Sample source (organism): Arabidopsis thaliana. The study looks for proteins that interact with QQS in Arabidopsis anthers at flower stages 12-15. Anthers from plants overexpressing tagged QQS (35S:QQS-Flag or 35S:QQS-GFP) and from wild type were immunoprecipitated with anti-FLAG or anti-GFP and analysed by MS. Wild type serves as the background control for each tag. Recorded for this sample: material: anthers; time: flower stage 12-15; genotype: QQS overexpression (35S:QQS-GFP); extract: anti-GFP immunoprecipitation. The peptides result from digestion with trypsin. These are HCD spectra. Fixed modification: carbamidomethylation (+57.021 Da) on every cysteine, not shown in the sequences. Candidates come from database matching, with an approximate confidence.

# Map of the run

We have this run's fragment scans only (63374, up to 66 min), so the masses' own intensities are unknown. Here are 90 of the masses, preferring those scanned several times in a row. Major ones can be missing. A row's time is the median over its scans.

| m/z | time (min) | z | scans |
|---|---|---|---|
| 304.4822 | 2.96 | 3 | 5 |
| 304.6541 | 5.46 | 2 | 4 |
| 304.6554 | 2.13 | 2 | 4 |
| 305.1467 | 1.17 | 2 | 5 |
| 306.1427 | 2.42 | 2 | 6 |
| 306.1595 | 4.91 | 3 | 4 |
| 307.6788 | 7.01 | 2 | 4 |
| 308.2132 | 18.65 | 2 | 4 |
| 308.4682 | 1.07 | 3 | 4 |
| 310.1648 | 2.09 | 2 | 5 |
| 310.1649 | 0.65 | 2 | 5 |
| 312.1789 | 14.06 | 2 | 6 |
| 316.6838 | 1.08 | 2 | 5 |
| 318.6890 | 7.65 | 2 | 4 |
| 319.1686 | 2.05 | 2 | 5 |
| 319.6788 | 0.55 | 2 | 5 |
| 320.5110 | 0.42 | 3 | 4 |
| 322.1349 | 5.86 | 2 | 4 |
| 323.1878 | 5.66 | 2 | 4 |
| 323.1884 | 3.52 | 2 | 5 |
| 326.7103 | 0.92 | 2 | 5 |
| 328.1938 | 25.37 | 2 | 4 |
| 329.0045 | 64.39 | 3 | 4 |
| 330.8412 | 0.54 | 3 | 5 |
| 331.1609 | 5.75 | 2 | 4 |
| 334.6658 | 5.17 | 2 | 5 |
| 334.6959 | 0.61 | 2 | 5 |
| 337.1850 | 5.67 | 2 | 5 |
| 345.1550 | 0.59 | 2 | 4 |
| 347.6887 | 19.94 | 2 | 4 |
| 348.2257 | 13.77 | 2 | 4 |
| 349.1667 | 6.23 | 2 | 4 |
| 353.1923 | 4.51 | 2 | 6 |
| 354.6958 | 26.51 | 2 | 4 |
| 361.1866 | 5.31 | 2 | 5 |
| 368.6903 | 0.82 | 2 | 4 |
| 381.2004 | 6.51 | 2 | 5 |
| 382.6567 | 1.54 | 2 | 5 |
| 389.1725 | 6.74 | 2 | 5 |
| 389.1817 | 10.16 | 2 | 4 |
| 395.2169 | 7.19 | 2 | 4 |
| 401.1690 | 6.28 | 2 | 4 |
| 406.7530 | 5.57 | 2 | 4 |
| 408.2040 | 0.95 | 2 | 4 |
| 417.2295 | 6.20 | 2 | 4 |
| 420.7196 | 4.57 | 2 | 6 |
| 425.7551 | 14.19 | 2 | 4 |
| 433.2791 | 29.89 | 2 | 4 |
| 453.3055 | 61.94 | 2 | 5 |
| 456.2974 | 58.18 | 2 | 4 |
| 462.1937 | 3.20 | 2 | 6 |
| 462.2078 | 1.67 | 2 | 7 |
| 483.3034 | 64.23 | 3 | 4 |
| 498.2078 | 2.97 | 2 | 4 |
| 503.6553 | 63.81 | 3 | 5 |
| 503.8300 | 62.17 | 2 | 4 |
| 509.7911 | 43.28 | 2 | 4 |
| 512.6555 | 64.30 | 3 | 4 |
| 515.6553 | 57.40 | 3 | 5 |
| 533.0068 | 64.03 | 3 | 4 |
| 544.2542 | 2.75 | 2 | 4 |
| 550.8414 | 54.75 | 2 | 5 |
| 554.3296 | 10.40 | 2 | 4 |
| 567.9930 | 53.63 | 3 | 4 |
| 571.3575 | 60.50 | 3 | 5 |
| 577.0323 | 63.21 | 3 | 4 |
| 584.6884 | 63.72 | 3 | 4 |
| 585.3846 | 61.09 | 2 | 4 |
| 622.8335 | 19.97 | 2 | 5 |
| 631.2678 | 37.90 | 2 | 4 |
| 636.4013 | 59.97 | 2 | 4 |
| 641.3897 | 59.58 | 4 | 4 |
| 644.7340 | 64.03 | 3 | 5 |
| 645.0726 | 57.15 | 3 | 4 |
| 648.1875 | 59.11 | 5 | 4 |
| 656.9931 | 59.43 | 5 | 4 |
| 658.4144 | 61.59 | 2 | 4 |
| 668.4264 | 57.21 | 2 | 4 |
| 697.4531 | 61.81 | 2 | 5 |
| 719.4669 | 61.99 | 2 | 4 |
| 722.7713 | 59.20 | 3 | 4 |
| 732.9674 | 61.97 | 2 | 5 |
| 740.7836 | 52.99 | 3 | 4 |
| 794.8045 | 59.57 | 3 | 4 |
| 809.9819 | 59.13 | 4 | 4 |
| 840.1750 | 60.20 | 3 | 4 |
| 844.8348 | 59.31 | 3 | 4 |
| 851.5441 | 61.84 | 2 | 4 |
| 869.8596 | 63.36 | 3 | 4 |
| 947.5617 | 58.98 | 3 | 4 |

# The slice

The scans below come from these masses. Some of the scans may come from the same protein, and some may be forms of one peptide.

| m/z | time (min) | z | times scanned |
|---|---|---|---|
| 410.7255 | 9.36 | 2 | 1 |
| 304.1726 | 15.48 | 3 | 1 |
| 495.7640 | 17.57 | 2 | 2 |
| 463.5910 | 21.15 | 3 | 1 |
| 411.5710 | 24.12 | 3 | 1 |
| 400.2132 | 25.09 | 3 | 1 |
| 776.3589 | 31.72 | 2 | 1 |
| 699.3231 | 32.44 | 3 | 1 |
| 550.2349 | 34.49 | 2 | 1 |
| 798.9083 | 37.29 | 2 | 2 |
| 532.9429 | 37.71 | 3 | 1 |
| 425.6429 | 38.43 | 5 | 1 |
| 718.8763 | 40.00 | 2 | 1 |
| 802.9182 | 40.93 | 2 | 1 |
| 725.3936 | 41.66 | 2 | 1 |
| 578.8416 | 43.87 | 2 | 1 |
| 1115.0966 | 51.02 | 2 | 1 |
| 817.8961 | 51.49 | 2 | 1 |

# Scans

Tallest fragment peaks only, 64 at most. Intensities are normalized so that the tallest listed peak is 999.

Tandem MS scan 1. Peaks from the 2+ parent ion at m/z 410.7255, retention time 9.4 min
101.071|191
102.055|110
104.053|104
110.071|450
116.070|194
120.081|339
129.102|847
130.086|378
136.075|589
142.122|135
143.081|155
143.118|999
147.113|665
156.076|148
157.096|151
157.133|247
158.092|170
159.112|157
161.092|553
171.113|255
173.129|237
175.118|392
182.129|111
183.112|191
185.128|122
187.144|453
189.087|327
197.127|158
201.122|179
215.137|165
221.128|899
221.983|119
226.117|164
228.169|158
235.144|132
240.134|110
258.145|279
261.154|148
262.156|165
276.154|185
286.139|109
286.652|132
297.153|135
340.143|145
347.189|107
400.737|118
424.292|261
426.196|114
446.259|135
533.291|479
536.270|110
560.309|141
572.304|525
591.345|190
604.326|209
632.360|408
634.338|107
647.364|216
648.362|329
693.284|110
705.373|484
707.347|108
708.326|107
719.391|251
Interpreted peaks: 147.113 is y(1), 276.154 is y(2), 446.259 is y(4), 533.291 is y(5), 632.360 is y(6), 719.391 is y(7), 189.087 is b(2), 129.102 is y(1)-H2O, 130.086 is y(1)-NH3, 258.145 is y(2)-H2O, 161.092 is a(2), 102.055 is Imm-E
Possible peptides:
- TSVSGLEK, 0.99
From: COP9 signalosome complex subunit 1 (CSN1, P45432)

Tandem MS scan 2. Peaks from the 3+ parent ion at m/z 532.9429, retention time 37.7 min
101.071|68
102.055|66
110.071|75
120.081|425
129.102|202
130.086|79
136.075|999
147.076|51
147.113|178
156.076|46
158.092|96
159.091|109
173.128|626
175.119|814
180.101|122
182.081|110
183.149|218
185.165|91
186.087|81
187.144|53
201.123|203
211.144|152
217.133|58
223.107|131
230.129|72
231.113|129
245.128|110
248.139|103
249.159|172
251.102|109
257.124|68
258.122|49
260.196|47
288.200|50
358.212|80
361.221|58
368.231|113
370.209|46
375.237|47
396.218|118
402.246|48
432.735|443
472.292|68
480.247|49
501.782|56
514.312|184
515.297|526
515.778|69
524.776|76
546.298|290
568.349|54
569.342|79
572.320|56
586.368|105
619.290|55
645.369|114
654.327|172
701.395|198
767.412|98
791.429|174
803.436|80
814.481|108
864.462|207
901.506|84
Interpreted peaks: 175.119 is y(1), 402.246 is y(3), 546.298 is y(5), 645.369 is y(6), 186.087 is b(2), 257.124 is b(3), 370.209 is b(4), 158.092 is a(2), 120.081 is Imm-F, 136.075 is Imm-Y
Possible peptides:
- NAAIANSYFVGSINR, 0.98
From: Beta-ureidopropionase (PYD3, Q8H183)

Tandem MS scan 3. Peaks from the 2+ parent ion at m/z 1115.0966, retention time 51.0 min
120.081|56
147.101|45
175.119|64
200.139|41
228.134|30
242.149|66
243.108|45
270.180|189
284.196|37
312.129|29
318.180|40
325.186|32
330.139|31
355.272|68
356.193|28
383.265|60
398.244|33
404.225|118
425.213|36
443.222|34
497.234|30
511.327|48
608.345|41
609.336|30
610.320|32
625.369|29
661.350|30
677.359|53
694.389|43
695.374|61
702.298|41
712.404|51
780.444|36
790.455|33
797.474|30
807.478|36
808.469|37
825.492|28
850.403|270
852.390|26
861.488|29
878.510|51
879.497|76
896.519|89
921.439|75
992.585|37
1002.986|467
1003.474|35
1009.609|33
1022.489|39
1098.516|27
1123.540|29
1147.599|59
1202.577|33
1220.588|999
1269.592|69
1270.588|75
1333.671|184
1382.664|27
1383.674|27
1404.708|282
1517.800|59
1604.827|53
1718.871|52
Interpreted peaks: 175.119 is y(1), 404.225 is y(3), 850.403 is y(7), 921.439 is y(8), 1022.489 is y(9), 1123.540 is y(10), 1220.588 is y(11), 1333.671 is y(12), 1404.708 is y(13), 1517.800 is y(14), 1604.827 is y(15), 1718.871 is y(16), 270.180 is b(3), 383.265 is b(4), 511.327 is b(5), 625.369 is b(6), 712.404 is b(7), 825.492 is b(8), 896.519 is b(9), 1009.609 is b(10), 1202.577 is y(11)-H2O, 608.345 is b(6)-NH3, 694.389 is b(7)-H2O, 695.374 is b(7)-NH3, 807.478 is b(8)-H2O, 878.510 is b(9)-H2O, 879.497 is b(9)-NH3, 992.585 is b(10)-NH3, 355.272 is a(4), 242.149 is IQ internal, 243.108 is QN internal, 284.196 is GLI internal, 312.129 is QNS-H2O internal, 330.139 is QNS internal, 356.193 is IQN internal, 443.222 is IQNS internal, 120.081 is Imm-F
Possible peptides:
- VGLIQNSIALPTTAPFSDQTR, 0.99
From: Beta-ureidopropionase (PYD3, Q8H183)

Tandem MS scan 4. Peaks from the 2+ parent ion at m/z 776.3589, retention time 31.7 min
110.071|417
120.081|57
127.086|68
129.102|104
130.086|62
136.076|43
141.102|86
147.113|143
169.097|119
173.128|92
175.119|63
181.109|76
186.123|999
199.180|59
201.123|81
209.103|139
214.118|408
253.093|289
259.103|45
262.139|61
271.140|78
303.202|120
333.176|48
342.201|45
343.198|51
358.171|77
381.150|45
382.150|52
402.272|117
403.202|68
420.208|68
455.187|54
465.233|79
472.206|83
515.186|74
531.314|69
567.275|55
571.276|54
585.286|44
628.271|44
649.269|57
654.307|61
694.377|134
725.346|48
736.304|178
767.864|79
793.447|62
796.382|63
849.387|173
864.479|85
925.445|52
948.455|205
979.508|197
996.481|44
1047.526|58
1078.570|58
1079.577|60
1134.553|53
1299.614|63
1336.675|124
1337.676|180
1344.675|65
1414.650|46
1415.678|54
Interpreted peaks: 147.113 is y(1), 262.139 is y(2), 333.176 is y(3), 420.208 is y(4), 567.275 is y(5), 654.307 is y(6), 725.346 is y(7), 796.382 is y(8), 1299.614 is y(12), 1414.650 is y(13), 253.093 is b(2), 515.186 is b(4), 628.271 is b(5), 129.102 is y(1)-H2O, 130.086 is y(1)-NH3, 382.150 is b(3)-H2O, 110.071 is Imm-H, 120.081 is Imm-F
Possible peptides:
- HDFDLQAASFSADK, 0.99
From: Beta-ureidopropionase (PYD3, Q8H183)
Probably co-isolated: NVGSNVDAVYEVGVK, charge 2, m/z 775.40; its peaks: 214.118 is b(2), 271.140 is b(3), 303.202 is y(3), 358.171 is b(4), 402.272 is y(4), 531.314 is y(5), 694.377 is y(6), 793.447 is y(7), 864.479 is y(8), 979.508 is y(9), 1078.570 is y(10), 1336.675 is y(13)

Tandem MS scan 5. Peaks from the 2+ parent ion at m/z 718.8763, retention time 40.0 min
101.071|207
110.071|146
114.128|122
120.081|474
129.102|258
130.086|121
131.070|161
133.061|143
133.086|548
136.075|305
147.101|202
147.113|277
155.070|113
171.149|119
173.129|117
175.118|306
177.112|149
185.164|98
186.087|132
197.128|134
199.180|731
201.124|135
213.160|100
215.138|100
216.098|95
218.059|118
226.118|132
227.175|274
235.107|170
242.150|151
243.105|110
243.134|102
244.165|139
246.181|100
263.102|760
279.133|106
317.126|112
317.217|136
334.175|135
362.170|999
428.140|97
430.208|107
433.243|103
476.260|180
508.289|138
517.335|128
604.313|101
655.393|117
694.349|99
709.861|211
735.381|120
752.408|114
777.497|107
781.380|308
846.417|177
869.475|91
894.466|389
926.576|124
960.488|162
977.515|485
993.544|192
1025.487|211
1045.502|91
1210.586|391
Interpreted peaks: 147.113 is y(1), 246.181 is y(2), 317.217 is y(3), 517.335 is y(5), 216.098 is b(2), 129.102 is y(1)-H2O, 130.086 is y(1)-NH3, 428.140 is b(4)-NH3, 101.071 is a(1), 709.861 is parent-H2O++, 120.081 is Imm-F
Possible peptides:
- QSNDSQFLSLAVK, 0.90
From: Tetratricopeptide repeat protein SKI3 (SKI3, F4I3Z5)

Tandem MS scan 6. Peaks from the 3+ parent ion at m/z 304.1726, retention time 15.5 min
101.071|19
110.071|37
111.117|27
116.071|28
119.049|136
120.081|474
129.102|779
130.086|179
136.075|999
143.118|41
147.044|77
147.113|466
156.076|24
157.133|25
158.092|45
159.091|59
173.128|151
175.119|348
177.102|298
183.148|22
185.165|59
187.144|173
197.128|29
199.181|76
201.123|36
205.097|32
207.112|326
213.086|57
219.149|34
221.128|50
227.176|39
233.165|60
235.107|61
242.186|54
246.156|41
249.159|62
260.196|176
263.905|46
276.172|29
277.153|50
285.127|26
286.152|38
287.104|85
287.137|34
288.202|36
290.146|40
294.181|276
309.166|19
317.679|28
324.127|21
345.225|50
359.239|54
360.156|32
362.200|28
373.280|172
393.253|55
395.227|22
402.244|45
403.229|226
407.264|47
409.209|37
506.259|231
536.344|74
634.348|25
Interpreted peaks: 147.113 is y(1), 294.181 is y(2), 409.209 is y(3), 506.259 is y(4), 634.348 is y(5), 317.679 is y(5)++, 277.153 is b(2), 309.166 is b(5)++, 129.102 is y(1)-H2O, 130.086 is y(1)-NH3, 276.172 is y(2)-H2O, 249.159 is a(2), 360.156 is PDF internal, 120.081 is Imm-F, 136.075 is Imm-Y
Possible peptides:
- YIKPDFK, 0.98
From: Beta-ureidopropionase (PYD3, Q8H183)

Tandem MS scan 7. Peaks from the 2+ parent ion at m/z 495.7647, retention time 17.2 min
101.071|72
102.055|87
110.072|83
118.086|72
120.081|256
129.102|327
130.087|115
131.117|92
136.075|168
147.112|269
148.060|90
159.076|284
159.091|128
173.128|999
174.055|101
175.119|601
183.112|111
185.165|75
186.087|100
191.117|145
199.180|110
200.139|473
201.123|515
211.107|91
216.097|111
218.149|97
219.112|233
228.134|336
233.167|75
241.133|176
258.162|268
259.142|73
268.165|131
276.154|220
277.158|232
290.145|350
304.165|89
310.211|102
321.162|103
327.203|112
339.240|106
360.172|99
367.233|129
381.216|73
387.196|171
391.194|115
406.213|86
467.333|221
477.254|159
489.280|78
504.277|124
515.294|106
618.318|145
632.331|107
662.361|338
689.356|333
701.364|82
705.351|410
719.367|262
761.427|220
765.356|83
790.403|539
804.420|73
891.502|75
Interpreted peaks: 175.119 is y(1), 304.165 is y(2), 391.194 is y(3), 504.277 is y(4), 632.331 is y(5), 719.367 is y(6), 790.403 is y(7), 201.123 is b(2), 701.364 is y(6)-H2O, 387.196 is y(7)-NH3++, 183.112 is b(2)-H2O, 173.128 is a(2), 101.071 is Imm-Q, 102.055 is Imm-E
Possible peptides:
- SLASQISER, 0.99
From: GDT1-like protein 4 (At1g25520, Q9C6M1) (or a close relative)

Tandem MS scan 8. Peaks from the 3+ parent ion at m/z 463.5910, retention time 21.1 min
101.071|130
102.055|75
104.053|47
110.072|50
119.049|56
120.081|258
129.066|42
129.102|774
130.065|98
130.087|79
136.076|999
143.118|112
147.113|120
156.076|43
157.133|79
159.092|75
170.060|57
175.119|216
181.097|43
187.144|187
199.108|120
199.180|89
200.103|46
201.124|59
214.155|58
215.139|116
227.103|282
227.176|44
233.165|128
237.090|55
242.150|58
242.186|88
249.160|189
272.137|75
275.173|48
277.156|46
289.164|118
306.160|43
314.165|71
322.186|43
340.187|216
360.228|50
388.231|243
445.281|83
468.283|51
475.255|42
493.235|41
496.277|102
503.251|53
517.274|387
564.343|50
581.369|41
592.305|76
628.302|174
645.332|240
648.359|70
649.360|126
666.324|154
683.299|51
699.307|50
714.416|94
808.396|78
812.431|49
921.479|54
Interpreted peaks: 175.119 is y(1), 289.164 is y(2), 388.231 is y(3), 517.274 is y(4), 645.332 is y(5), 808.396 is y(6), 921.479 is y(7), 242.186 is b(2), 468.283 is b(4), 581.369 is b(5), 272.137 is y(2)-NH3, 628.302 is y(5)-NH3, 314.165 is y(5)-H2O++, 564.343 is b(5)-NH3, 340.187 is PEL internal, 503.251 is PELY internal, 101.071 is Imm-Q, 102.055 is Imm-E, 136.076 is Imm-Y
Possible peptides:
- LKPELYQEVNR, 0.98
From: Beta-ureidopropionase (PYD3, Q8H183)

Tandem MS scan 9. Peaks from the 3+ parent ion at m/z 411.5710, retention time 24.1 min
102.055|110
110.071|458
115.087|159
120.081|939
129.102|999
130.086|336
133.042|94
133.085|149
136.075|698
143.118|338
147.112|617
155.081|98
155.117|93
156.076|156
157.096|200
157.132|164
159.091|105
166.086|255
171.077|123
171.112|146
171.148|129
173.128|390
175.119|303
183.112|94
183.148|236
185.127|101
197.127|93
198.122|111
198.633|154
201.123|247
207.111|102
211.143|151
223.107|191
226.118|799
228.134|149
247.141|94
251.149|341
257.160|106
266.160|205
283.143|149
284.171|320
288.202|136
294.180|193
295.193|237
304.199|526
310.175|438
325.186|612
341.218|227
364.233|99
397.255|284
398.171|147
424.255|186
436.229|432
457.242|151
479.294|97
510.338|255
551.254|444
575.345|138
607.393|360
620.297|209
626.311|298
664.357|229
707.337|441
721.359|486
Interpreted peaks: 147.112 is y(1), 284.171 is y(2), 397.255 is y(3), 510.338 is y(4), 607.393 is y(5), 304.199 is y(5)++, 226.118 is b(2), 325.186 is b(3), 424.255 is b(4), 626.311 is b(6), 129.102 is y(1)-H2O, 130.086 is y(1)-NH3, 266.160 is y(2)-H2O, 198.122 is a(2), 364.233 is LLH internal, 110.071 is Imm-H
Possible peptides:
- PQVVSDPLLHK, 0.99
From: Beta-ureidopropionase (PYD3, Q8H183)

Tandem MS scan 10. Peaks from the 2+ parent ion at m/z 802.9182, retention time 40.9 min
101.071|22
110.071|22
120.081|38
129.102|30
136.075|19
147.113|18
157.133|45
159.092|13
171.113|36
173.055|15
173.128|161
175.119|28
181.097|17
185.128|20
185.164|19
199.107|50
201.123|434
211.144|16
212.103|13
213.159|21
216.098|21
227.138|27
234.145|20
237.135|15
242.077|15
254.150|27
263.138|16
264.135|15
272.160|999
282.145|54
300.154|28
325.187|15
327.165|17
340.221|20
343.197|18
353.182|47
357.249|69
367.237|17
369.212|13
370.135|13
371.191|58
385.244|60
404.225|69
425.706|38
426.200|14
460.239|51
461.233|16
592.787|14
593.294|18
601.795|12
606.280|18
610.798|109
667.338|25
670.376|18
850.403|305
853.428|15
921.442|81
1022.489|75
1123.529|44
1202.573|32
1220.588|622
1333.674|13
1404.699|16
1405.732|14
Compared with scan 3, this peptide measures about 624.36 Da lighter. Shared peaks include that scan's y(3), y(7), y(8), y(9), y(10), y(11), y(12) and y(13). Shifted by that mass: that scan's b(9) to 272.160 (b(3) here), b(10) to 385.244 (b(4) here).
Interpreted peaks: 175.119 is y(1), 404.225 is y(3), 606.280 is y(5), 850.403 is y(7), 425.706 is y(7)++, 921.442 is y(8), 1022.489 is y(9), 1123.529 is y(10), 1220.588 is y(11), 610.798 is y(11)++, 1333.674 is y(12), 667.338 is y(12)++, 1404.699 is y(13), 201.123 is b(2), 272.160 is b(3), 385.244 is b(4), 1202.573 is y(11)-H2O, 601.795 is y(11)-H2O++, 254.150 is b(3)-H2O, 367.237 is b(4)-H2O, 173.128 is a(2), 357.249 is a(4), 157.133 is IA-CO internal, 171.113 is PT-CO internal, 181.097 is PT-H2O internal, 185.128 is IA internal, 199.107 is PT internal, 211.144 is LP internal, 282.145 is PTT-H2O internal, 300.154 is PTT internal, 371.191 is PTTA internal, 101.071 is Imm-Q, 120.081 is Imm-F
Possible peptides:
- SIALPTTAPFSDQTR, 0.99
From: Beta-ureidopropionase (PYD3, Q8H183)

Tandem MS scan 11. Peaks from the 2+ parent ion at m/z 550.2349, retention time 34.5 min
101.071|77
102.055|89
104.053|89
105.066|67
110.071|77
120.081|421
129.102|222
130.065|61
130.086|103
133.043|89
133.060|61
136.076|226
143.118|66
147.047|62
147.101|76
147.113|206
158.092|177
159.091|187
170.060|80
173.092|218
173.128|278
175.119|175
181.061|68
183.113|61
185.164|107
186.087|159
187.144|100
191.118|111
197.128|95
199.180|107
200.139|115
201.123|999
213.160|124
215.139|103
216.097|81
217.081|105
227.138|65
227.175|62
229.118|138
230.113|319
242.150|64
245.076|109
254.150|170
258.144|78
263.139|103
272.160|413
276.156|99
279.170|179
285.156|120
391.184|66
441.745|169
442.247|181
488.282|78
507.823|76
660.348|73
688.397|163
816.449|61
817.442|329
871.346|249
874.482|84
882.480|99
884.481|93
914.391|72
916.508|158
Interpreted peaks: 147.113 is y(1), 276.156 is y(2), 391.184 is y(3), 871.346 is y(7), 229.118 is b(2), 129.102 is y(1)-H2O, 130.086 is y(1)-NH3, 258.144 is y(2)-H2O, 201.123 is a(2), 102.055 is Imm-E, 104.053 is Imm-M, 120.081 is Imm-F
Possible peptides:
- DISDMFDEK, 0.95
From: hypothetical protein (At1g03030, A0A654EBB4)

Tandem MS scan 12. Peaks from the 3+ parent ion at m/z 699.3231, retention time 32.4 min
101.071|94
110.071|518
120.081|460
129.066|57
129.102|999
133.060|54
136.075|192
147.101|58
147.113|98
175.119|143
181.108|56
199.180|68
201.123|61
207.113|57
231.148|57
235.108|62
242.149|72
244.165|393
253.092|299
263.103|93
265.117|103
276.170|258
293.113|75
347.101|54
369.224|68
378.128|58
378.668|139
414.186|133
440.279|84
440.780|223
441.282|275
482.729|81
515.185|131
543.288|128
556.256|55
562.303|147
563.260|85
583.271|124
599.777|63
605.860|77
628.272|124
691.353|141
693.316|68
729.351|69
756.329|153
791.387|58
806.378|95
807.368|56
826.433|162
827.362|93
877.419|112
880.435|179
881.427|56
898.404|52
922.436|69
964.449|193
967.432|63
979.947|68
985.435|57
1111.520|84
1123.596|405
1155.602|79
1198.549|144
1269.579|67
Relative to scan 4, this peptide measures about 544.24 Da heavier. The peaks in common include that scan's b(2), b(4) and b(5). Moved by the same mass: scan 4's y(1) to 691.353 (y(5) here), y(2) to 806.378 (y(6) here), y(3) to 877.419 (y(7) here), y(4) to 964.449 (y(8) here), y(5) to 1111.520 (y(9) here).
Interpreted peaks: 175.119 is y(1), 563.260 is y(4), 691.353 is y(5), 806.378 is y(6), 877.419 is y(7), 964.449 is y(8), 482.729 is y(8)++, 1111.520 is y(9), 556.256 is y(9)++, 1198.549 is y(10), 599.777 is y(10)++, 1269.579 is y(11), 791.387 is y(14)++, 922.436 is y(16)++, 979.947 is y(17)++, 253.092 is b(2), 515.185 is b(4), 628.272 is b(5), 756.329 is b(6), 378.668 is b(6)++, 827.362 is b(7), 414.186 is b(7)++, 898.404 is b(8), 985.435 is b(9), 967.432 is b(9)-H2O, 693.316 is parent-H2O+++, 207.113 is SF-CO internal, 235.108 is SF internal, 242.149 is LQ internal, 263.103 is DF internal, 378.128 is DFD internal, 101.071 is Imm-Q, 110.071 is Imm-H, 120.081 is Imm-F
Possible peptides:
- HDFDLQAASFSADKEQMR, 0.99
From: Beta-ureidopropionase (PYD3, Q8H183)

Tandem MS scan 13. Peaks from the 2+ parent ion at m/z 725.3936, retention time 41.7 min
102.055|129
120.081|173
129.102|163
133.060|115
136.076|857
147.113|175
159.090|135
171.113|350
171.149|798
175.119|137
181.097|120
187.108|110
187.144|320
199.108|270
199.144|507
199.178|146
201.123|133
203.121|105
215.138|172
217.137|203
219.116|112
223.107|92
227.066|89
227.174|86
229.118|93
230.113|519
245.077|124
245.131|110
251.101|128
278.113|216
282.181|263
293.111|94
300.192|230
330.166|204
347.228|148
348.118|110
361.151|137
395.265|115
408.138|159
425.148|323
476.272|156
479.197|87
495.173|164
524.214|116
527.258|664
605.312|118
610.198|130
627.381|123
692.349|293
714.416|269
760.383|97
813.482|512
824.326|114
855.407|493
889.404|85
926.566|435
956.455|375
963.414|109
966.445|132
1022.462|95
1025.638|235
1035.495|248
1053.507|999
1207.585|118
Interpreted peaks: 175.119 is y(1), 627.381 is y(5), 714.416 is y(6), 813.482 is y(7), 926.566 is y(8), 1025.638 is y(9), 278.113 is b(2), 425.148 is b(3), 524.214 is b(4), 361.151 is b(3)-CH4SO, 102.055 is Imm-E, 136.076 is Imm-Y
Possible peptides:
- YNM[Oxidation]VIVSPILER, 0.99
From: Beta-ureidopropionase (PYD3, Q8H183)
Probably co-isolated: VVTIDSYEDVPTYSEESLK, charge 3, m/z 725.35; its peaks: 147.113 is y(1), 199.144 is b(2), 300.192 is b(3), 347.228 is y(3), 476.272 is y(4), 605.312 is y(5), 692.349 is y(6), 855.407 is y(7), 956.455 is y(8), 1022.462 is b(9), 1053.507 is y(9)

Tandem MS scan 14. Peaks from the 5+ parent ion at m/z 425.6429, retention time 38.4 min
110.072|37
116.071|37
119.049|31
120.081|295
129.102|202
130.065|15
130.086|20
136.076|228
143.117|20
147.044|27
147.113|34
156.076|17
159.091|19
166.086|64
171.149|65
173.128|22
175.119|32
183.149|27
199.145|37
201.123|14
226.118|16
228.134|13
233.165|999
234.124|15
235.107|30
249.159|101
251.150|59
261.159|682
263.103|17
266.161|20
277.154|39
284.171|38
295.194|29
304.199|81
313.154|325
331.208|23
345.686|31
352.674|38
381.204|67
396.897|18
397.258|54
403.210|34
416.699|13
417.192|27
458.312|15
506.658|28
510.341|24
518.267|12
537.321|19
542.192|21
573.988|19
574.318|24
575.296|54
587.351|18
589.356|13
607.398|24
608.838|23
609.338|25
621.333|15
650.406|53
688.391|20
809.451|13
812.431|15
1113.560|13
Against scan 9, this peptide measures about 891.49 Da heavier. The peaks in common include scan 9's y(1), y(2), y(3), y(4), y(5) and y(5)++.
Interpreted peaks: 147.113 is y(1), 284.171 is y(2), 397.258 is y(3), 510.341 is y(4), 607.398 is y(5), 304.199 is y(5)++, 809.451 is y(7), 573.988 is y(15)+++, 277.154 is b(2), 608.838 is b(10)++, 129.102 is y(1)-H2O, 130.086 is y(1)-NH3, 266.161 is y(2)-H2O, 249.159 is a(2), 110.072 is Imm-H, 120.081 is Imm-F, 136.076 is Imm-Y, 574.318 is y(15)+++ 13C, 609.338 is b(10)++ 13C
Possible peptides:
- YIKPDFKPQVVSDPLLHK, 0.99
From: Beta-ureidopropionase (PYD3, Q8H183)

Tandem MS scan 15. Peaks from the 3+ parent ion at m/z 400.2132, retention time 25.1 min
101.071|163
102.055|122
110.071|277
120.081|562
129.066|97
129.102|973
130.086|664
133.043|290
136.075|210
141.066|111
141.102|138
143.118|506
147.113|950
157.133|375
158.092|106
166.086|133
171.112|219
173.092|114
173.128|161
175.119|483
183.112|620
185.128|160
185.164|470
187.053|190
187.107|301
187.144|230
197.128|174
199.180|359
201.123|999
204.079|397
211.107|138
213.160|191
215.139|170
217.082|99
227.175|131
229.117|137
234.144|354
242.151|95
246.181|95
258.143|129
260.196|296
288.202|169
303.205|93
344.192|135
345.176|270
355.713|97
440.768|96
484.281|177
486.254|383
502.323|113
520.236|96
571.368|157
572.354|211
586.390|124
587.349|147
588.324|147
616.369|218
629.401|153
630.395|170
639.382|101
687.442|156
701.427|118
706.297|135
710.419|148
Interpreted peaks: 147.113 is y(1), 260.196 is y(2), 502.323 is y(4), 639.382 is y(5), 710.419 is y(6), 355.713 is y(6)++, 440.768 is y(8)++, 484.281 is y(9)++, 129.102 is y(1)-H2O, 130.086 is y(1)-NH3, 133.043 is a(1), 204.079 is a(2), 242.151 is GLA internal, 258.143 is SGL internal, 102.055 is Imm-E, 110.071 is Imm-H
Possible peptides:
- CASGLAHLELK, 0.99
From: COP9 signalosome complex subunit 1 (CSN1, P45432)

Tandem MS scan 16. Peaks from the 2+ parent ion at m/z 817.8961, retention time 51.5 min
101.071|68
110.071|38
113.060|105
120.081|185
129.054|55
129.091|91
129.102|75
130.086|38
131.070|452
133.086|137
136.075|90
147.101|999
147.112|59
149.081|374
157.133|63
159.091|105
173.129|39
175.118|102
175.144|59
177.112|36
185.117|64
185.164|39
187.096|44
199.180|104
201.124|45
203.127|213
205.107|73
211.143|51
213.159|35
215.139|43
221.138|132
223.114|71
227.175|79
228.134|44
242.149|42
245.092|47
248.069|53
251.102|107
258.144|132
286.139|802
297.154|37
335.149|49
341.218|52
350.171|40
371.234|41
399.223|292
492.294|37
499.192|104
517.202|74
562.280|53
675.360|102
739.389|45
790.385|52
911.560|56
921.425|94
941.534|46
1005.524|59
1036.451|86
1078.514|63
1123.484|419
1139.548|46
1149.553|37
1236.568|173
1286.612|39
Interpreted peaks: 175.118 is y(1), 335.149 is y(2), 562.280 is y(4), 675.360 is y(5), 790.385 is y(6), 921.425 is y(7), 1036.451 is y(8), 1123.484 is y(9), 1236.568 is y(10), 286.139 is b(3), 399.223 is b(4), 258.144 is a(3), 341.218 is LNL internal
Possible peptides:
- DGLLISDMDLNLCR, 0.99
From: Beta-ureidopropionase (PYD3, Q8H183)

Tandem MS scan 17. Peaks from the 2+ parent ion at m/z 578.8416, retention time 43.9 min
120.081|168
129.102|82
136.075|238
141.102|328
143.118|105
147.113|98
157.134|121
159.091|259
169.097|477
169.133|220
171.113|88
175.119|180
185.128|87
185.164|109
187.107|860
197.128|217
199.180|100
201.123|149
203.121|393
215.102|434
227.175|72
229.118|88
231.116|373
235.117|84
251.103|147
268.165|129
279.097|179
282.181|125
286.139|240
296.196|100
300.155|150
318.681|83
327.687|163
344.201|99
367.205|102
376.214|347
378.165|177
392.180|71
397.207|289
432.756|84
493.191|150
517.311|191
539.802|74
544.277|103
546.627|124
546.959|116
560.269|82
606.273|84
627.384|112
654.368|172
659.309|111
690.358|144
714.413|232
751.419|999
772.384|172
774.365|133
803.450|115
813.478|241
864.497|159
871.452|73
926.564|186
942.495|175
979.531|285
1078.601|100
Relative to scan 13, the neutral mass is about 293.10 Da lighter. Shared peaks include scan 13's y(1), y(5), y(6), y(7) and y(8). Shifted by that mass: that scan's b(4) to 231.116 (b(2) here).
Interpreted peaks: 175.119 is y(1), 627.384 is y(5), 714.413 is y(6), 813.478 is y(7), 926.564 is y(8), 231.116 is b(2), 344.201 is b(3), 203.121 is a(2)
Possible peptides:
- MVIVSPILER, 0.85
From: Beta-ureidopropionase (PYD3, Q8H183)

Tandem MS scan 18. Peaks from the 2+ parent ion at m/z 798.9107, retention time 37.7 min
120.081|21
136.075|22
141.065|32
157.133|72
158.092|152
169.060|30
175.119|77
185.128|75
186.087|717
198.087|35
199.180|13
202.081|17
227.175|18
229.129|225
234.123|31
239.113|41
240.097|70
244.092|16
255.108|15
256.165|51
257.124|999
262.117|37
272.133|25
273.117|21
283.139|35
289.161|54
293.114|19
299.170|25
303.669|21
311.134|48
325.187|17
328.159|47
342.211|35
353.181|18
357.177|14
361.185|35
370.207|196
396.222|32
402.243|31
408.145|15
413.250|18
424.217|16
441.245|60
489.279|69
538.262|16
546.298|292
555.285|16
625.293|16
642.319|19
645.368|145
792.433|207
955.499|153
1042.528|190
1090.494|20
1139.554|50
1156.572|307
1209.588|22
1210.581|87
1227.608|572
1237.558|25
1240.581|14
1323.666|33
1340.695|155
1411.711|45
Same neutral mass as scan 2, in a different charge state and at about the same time. Shared peaks include scan 2's b(2), b(3), b(4), y(1), y(3), y(5) and y(6).
Interpreted peaks: 175.119 is y(1), 289.161 is y(2), 402.243 is y(3), 489.279 is y(4), 546.298 is y(5), 645.368 is y(6), 792.433 is y(7), 955.499 is y(8), 1042.528 is y(9), 1156.572 is y(10), 1227.608 is y(11), 1340.695 is y(12), 186.087 is b(2), 257.124 is b(3), 370.207 is b(4), 441.245 is b(5), 555.285 is b(6), 642.319 is b(7), 272.133 is y(2)-NH3, 1139.554 is y(10)-NH3, 1209.588 is y(11)-H2O, 1210.581 is y(11)-NH3, 1323.666 is y(12)-NH3, 169.060 is b(2)-NH3, 239.113 is b(3)-H2O, 240.097 is b(3)-NH3, 353.181 is b(4)-NH3, 424.217 is b(5)-NH3, 538.262 is b(6)-NH3, 625.293 is b(7)-NH3, 158.092 is a(2), 229.129 is a(3), 342.211 is a(4), 413.250 is a(5), 157.133 is AI-CO internal, 185.128 is AI internal, 202.081 is NS internal, 255.108 is ANS-H2O internal, 256.165 is AAI internal, 273.117 is ANS internal, 299.170 is IAN internal, 120.081 is Imm-F, 136.075 is Imm-Y
Possible peptides:
- NAAIANSYFVGSINR, 0.99
From: Beta-ureidopropionase (PYD3, Q8H183)

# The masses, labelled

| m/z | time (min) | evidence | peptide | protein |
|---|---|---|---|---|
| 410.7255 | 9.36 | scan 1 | TSVSGLEK | CSN1 |
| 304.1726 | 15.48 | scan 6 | YIKPDFK | PYD3 |
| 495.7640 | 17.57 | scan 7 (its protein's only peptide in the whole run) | SLASQISER | At1g25520 (or a close relative) (rests on one peptide) |
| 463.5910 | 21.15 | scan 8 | LKPELYQEVNR | PYD3 |
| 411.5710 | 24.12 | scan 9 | PQVVSDPLLHK | PYD3 |
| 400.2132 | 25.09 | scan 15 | CASGLAHLELK | CSN1 |
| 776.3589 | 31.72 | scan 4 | HDFDLQAASFSADK | PYD3 |
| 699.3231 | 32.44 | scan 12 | HDFDLQAASFSADKEQMR | PYD3 |
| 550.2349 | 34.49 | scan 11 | DISDMFDEK | hypothetical protein (A0A654EBB4) |
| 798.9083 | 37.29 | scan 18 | NAAIANSYFVGSINR | PYD3 |
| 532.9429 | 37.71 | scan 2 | NAAIANSYFVGSINR | PYD3 |
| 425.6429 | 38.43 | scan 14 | YIKPDFKPQVVSDPLLHK | PYD3 |
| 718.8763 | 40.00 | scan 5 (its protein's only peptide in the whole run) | QSNDSQFLSLAVK | SKI3 (rests on one peptide) |
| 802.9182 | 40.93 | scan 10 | SIALPTTAPFSDQTR | PYD3 |
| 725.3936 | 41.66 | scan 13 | YNM[Oxidation]VIVSPILER | PYD3 |
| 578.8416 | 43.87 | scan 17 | MVIVSPILER | PYD3 |
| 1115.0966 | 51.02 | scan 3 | VGLIQNSIALPTTAPFSDQTR | PYD3 |
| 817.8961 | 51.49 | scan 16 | DGLLISDMDLNLCR | PYD3 |

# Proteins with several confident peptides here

- Scans 1 and 15: 2 peptides of COP9 signalosome complex subunit 1 (CSN1, P45432). These scans cover residues 219-229 and 364-371 of its 441 residues.
- Scans 2, 3, 4, 6, 8, 9, 10, 12, 13, 14, 16, 17 and 18: 12 peptides of Beta-ureidopropionase (PYD3, Q8H183). These scans cover residues 31-41, 68-85, 92-112, 174-185, 290-304, 351-364 and 388-405 of its 408 residues.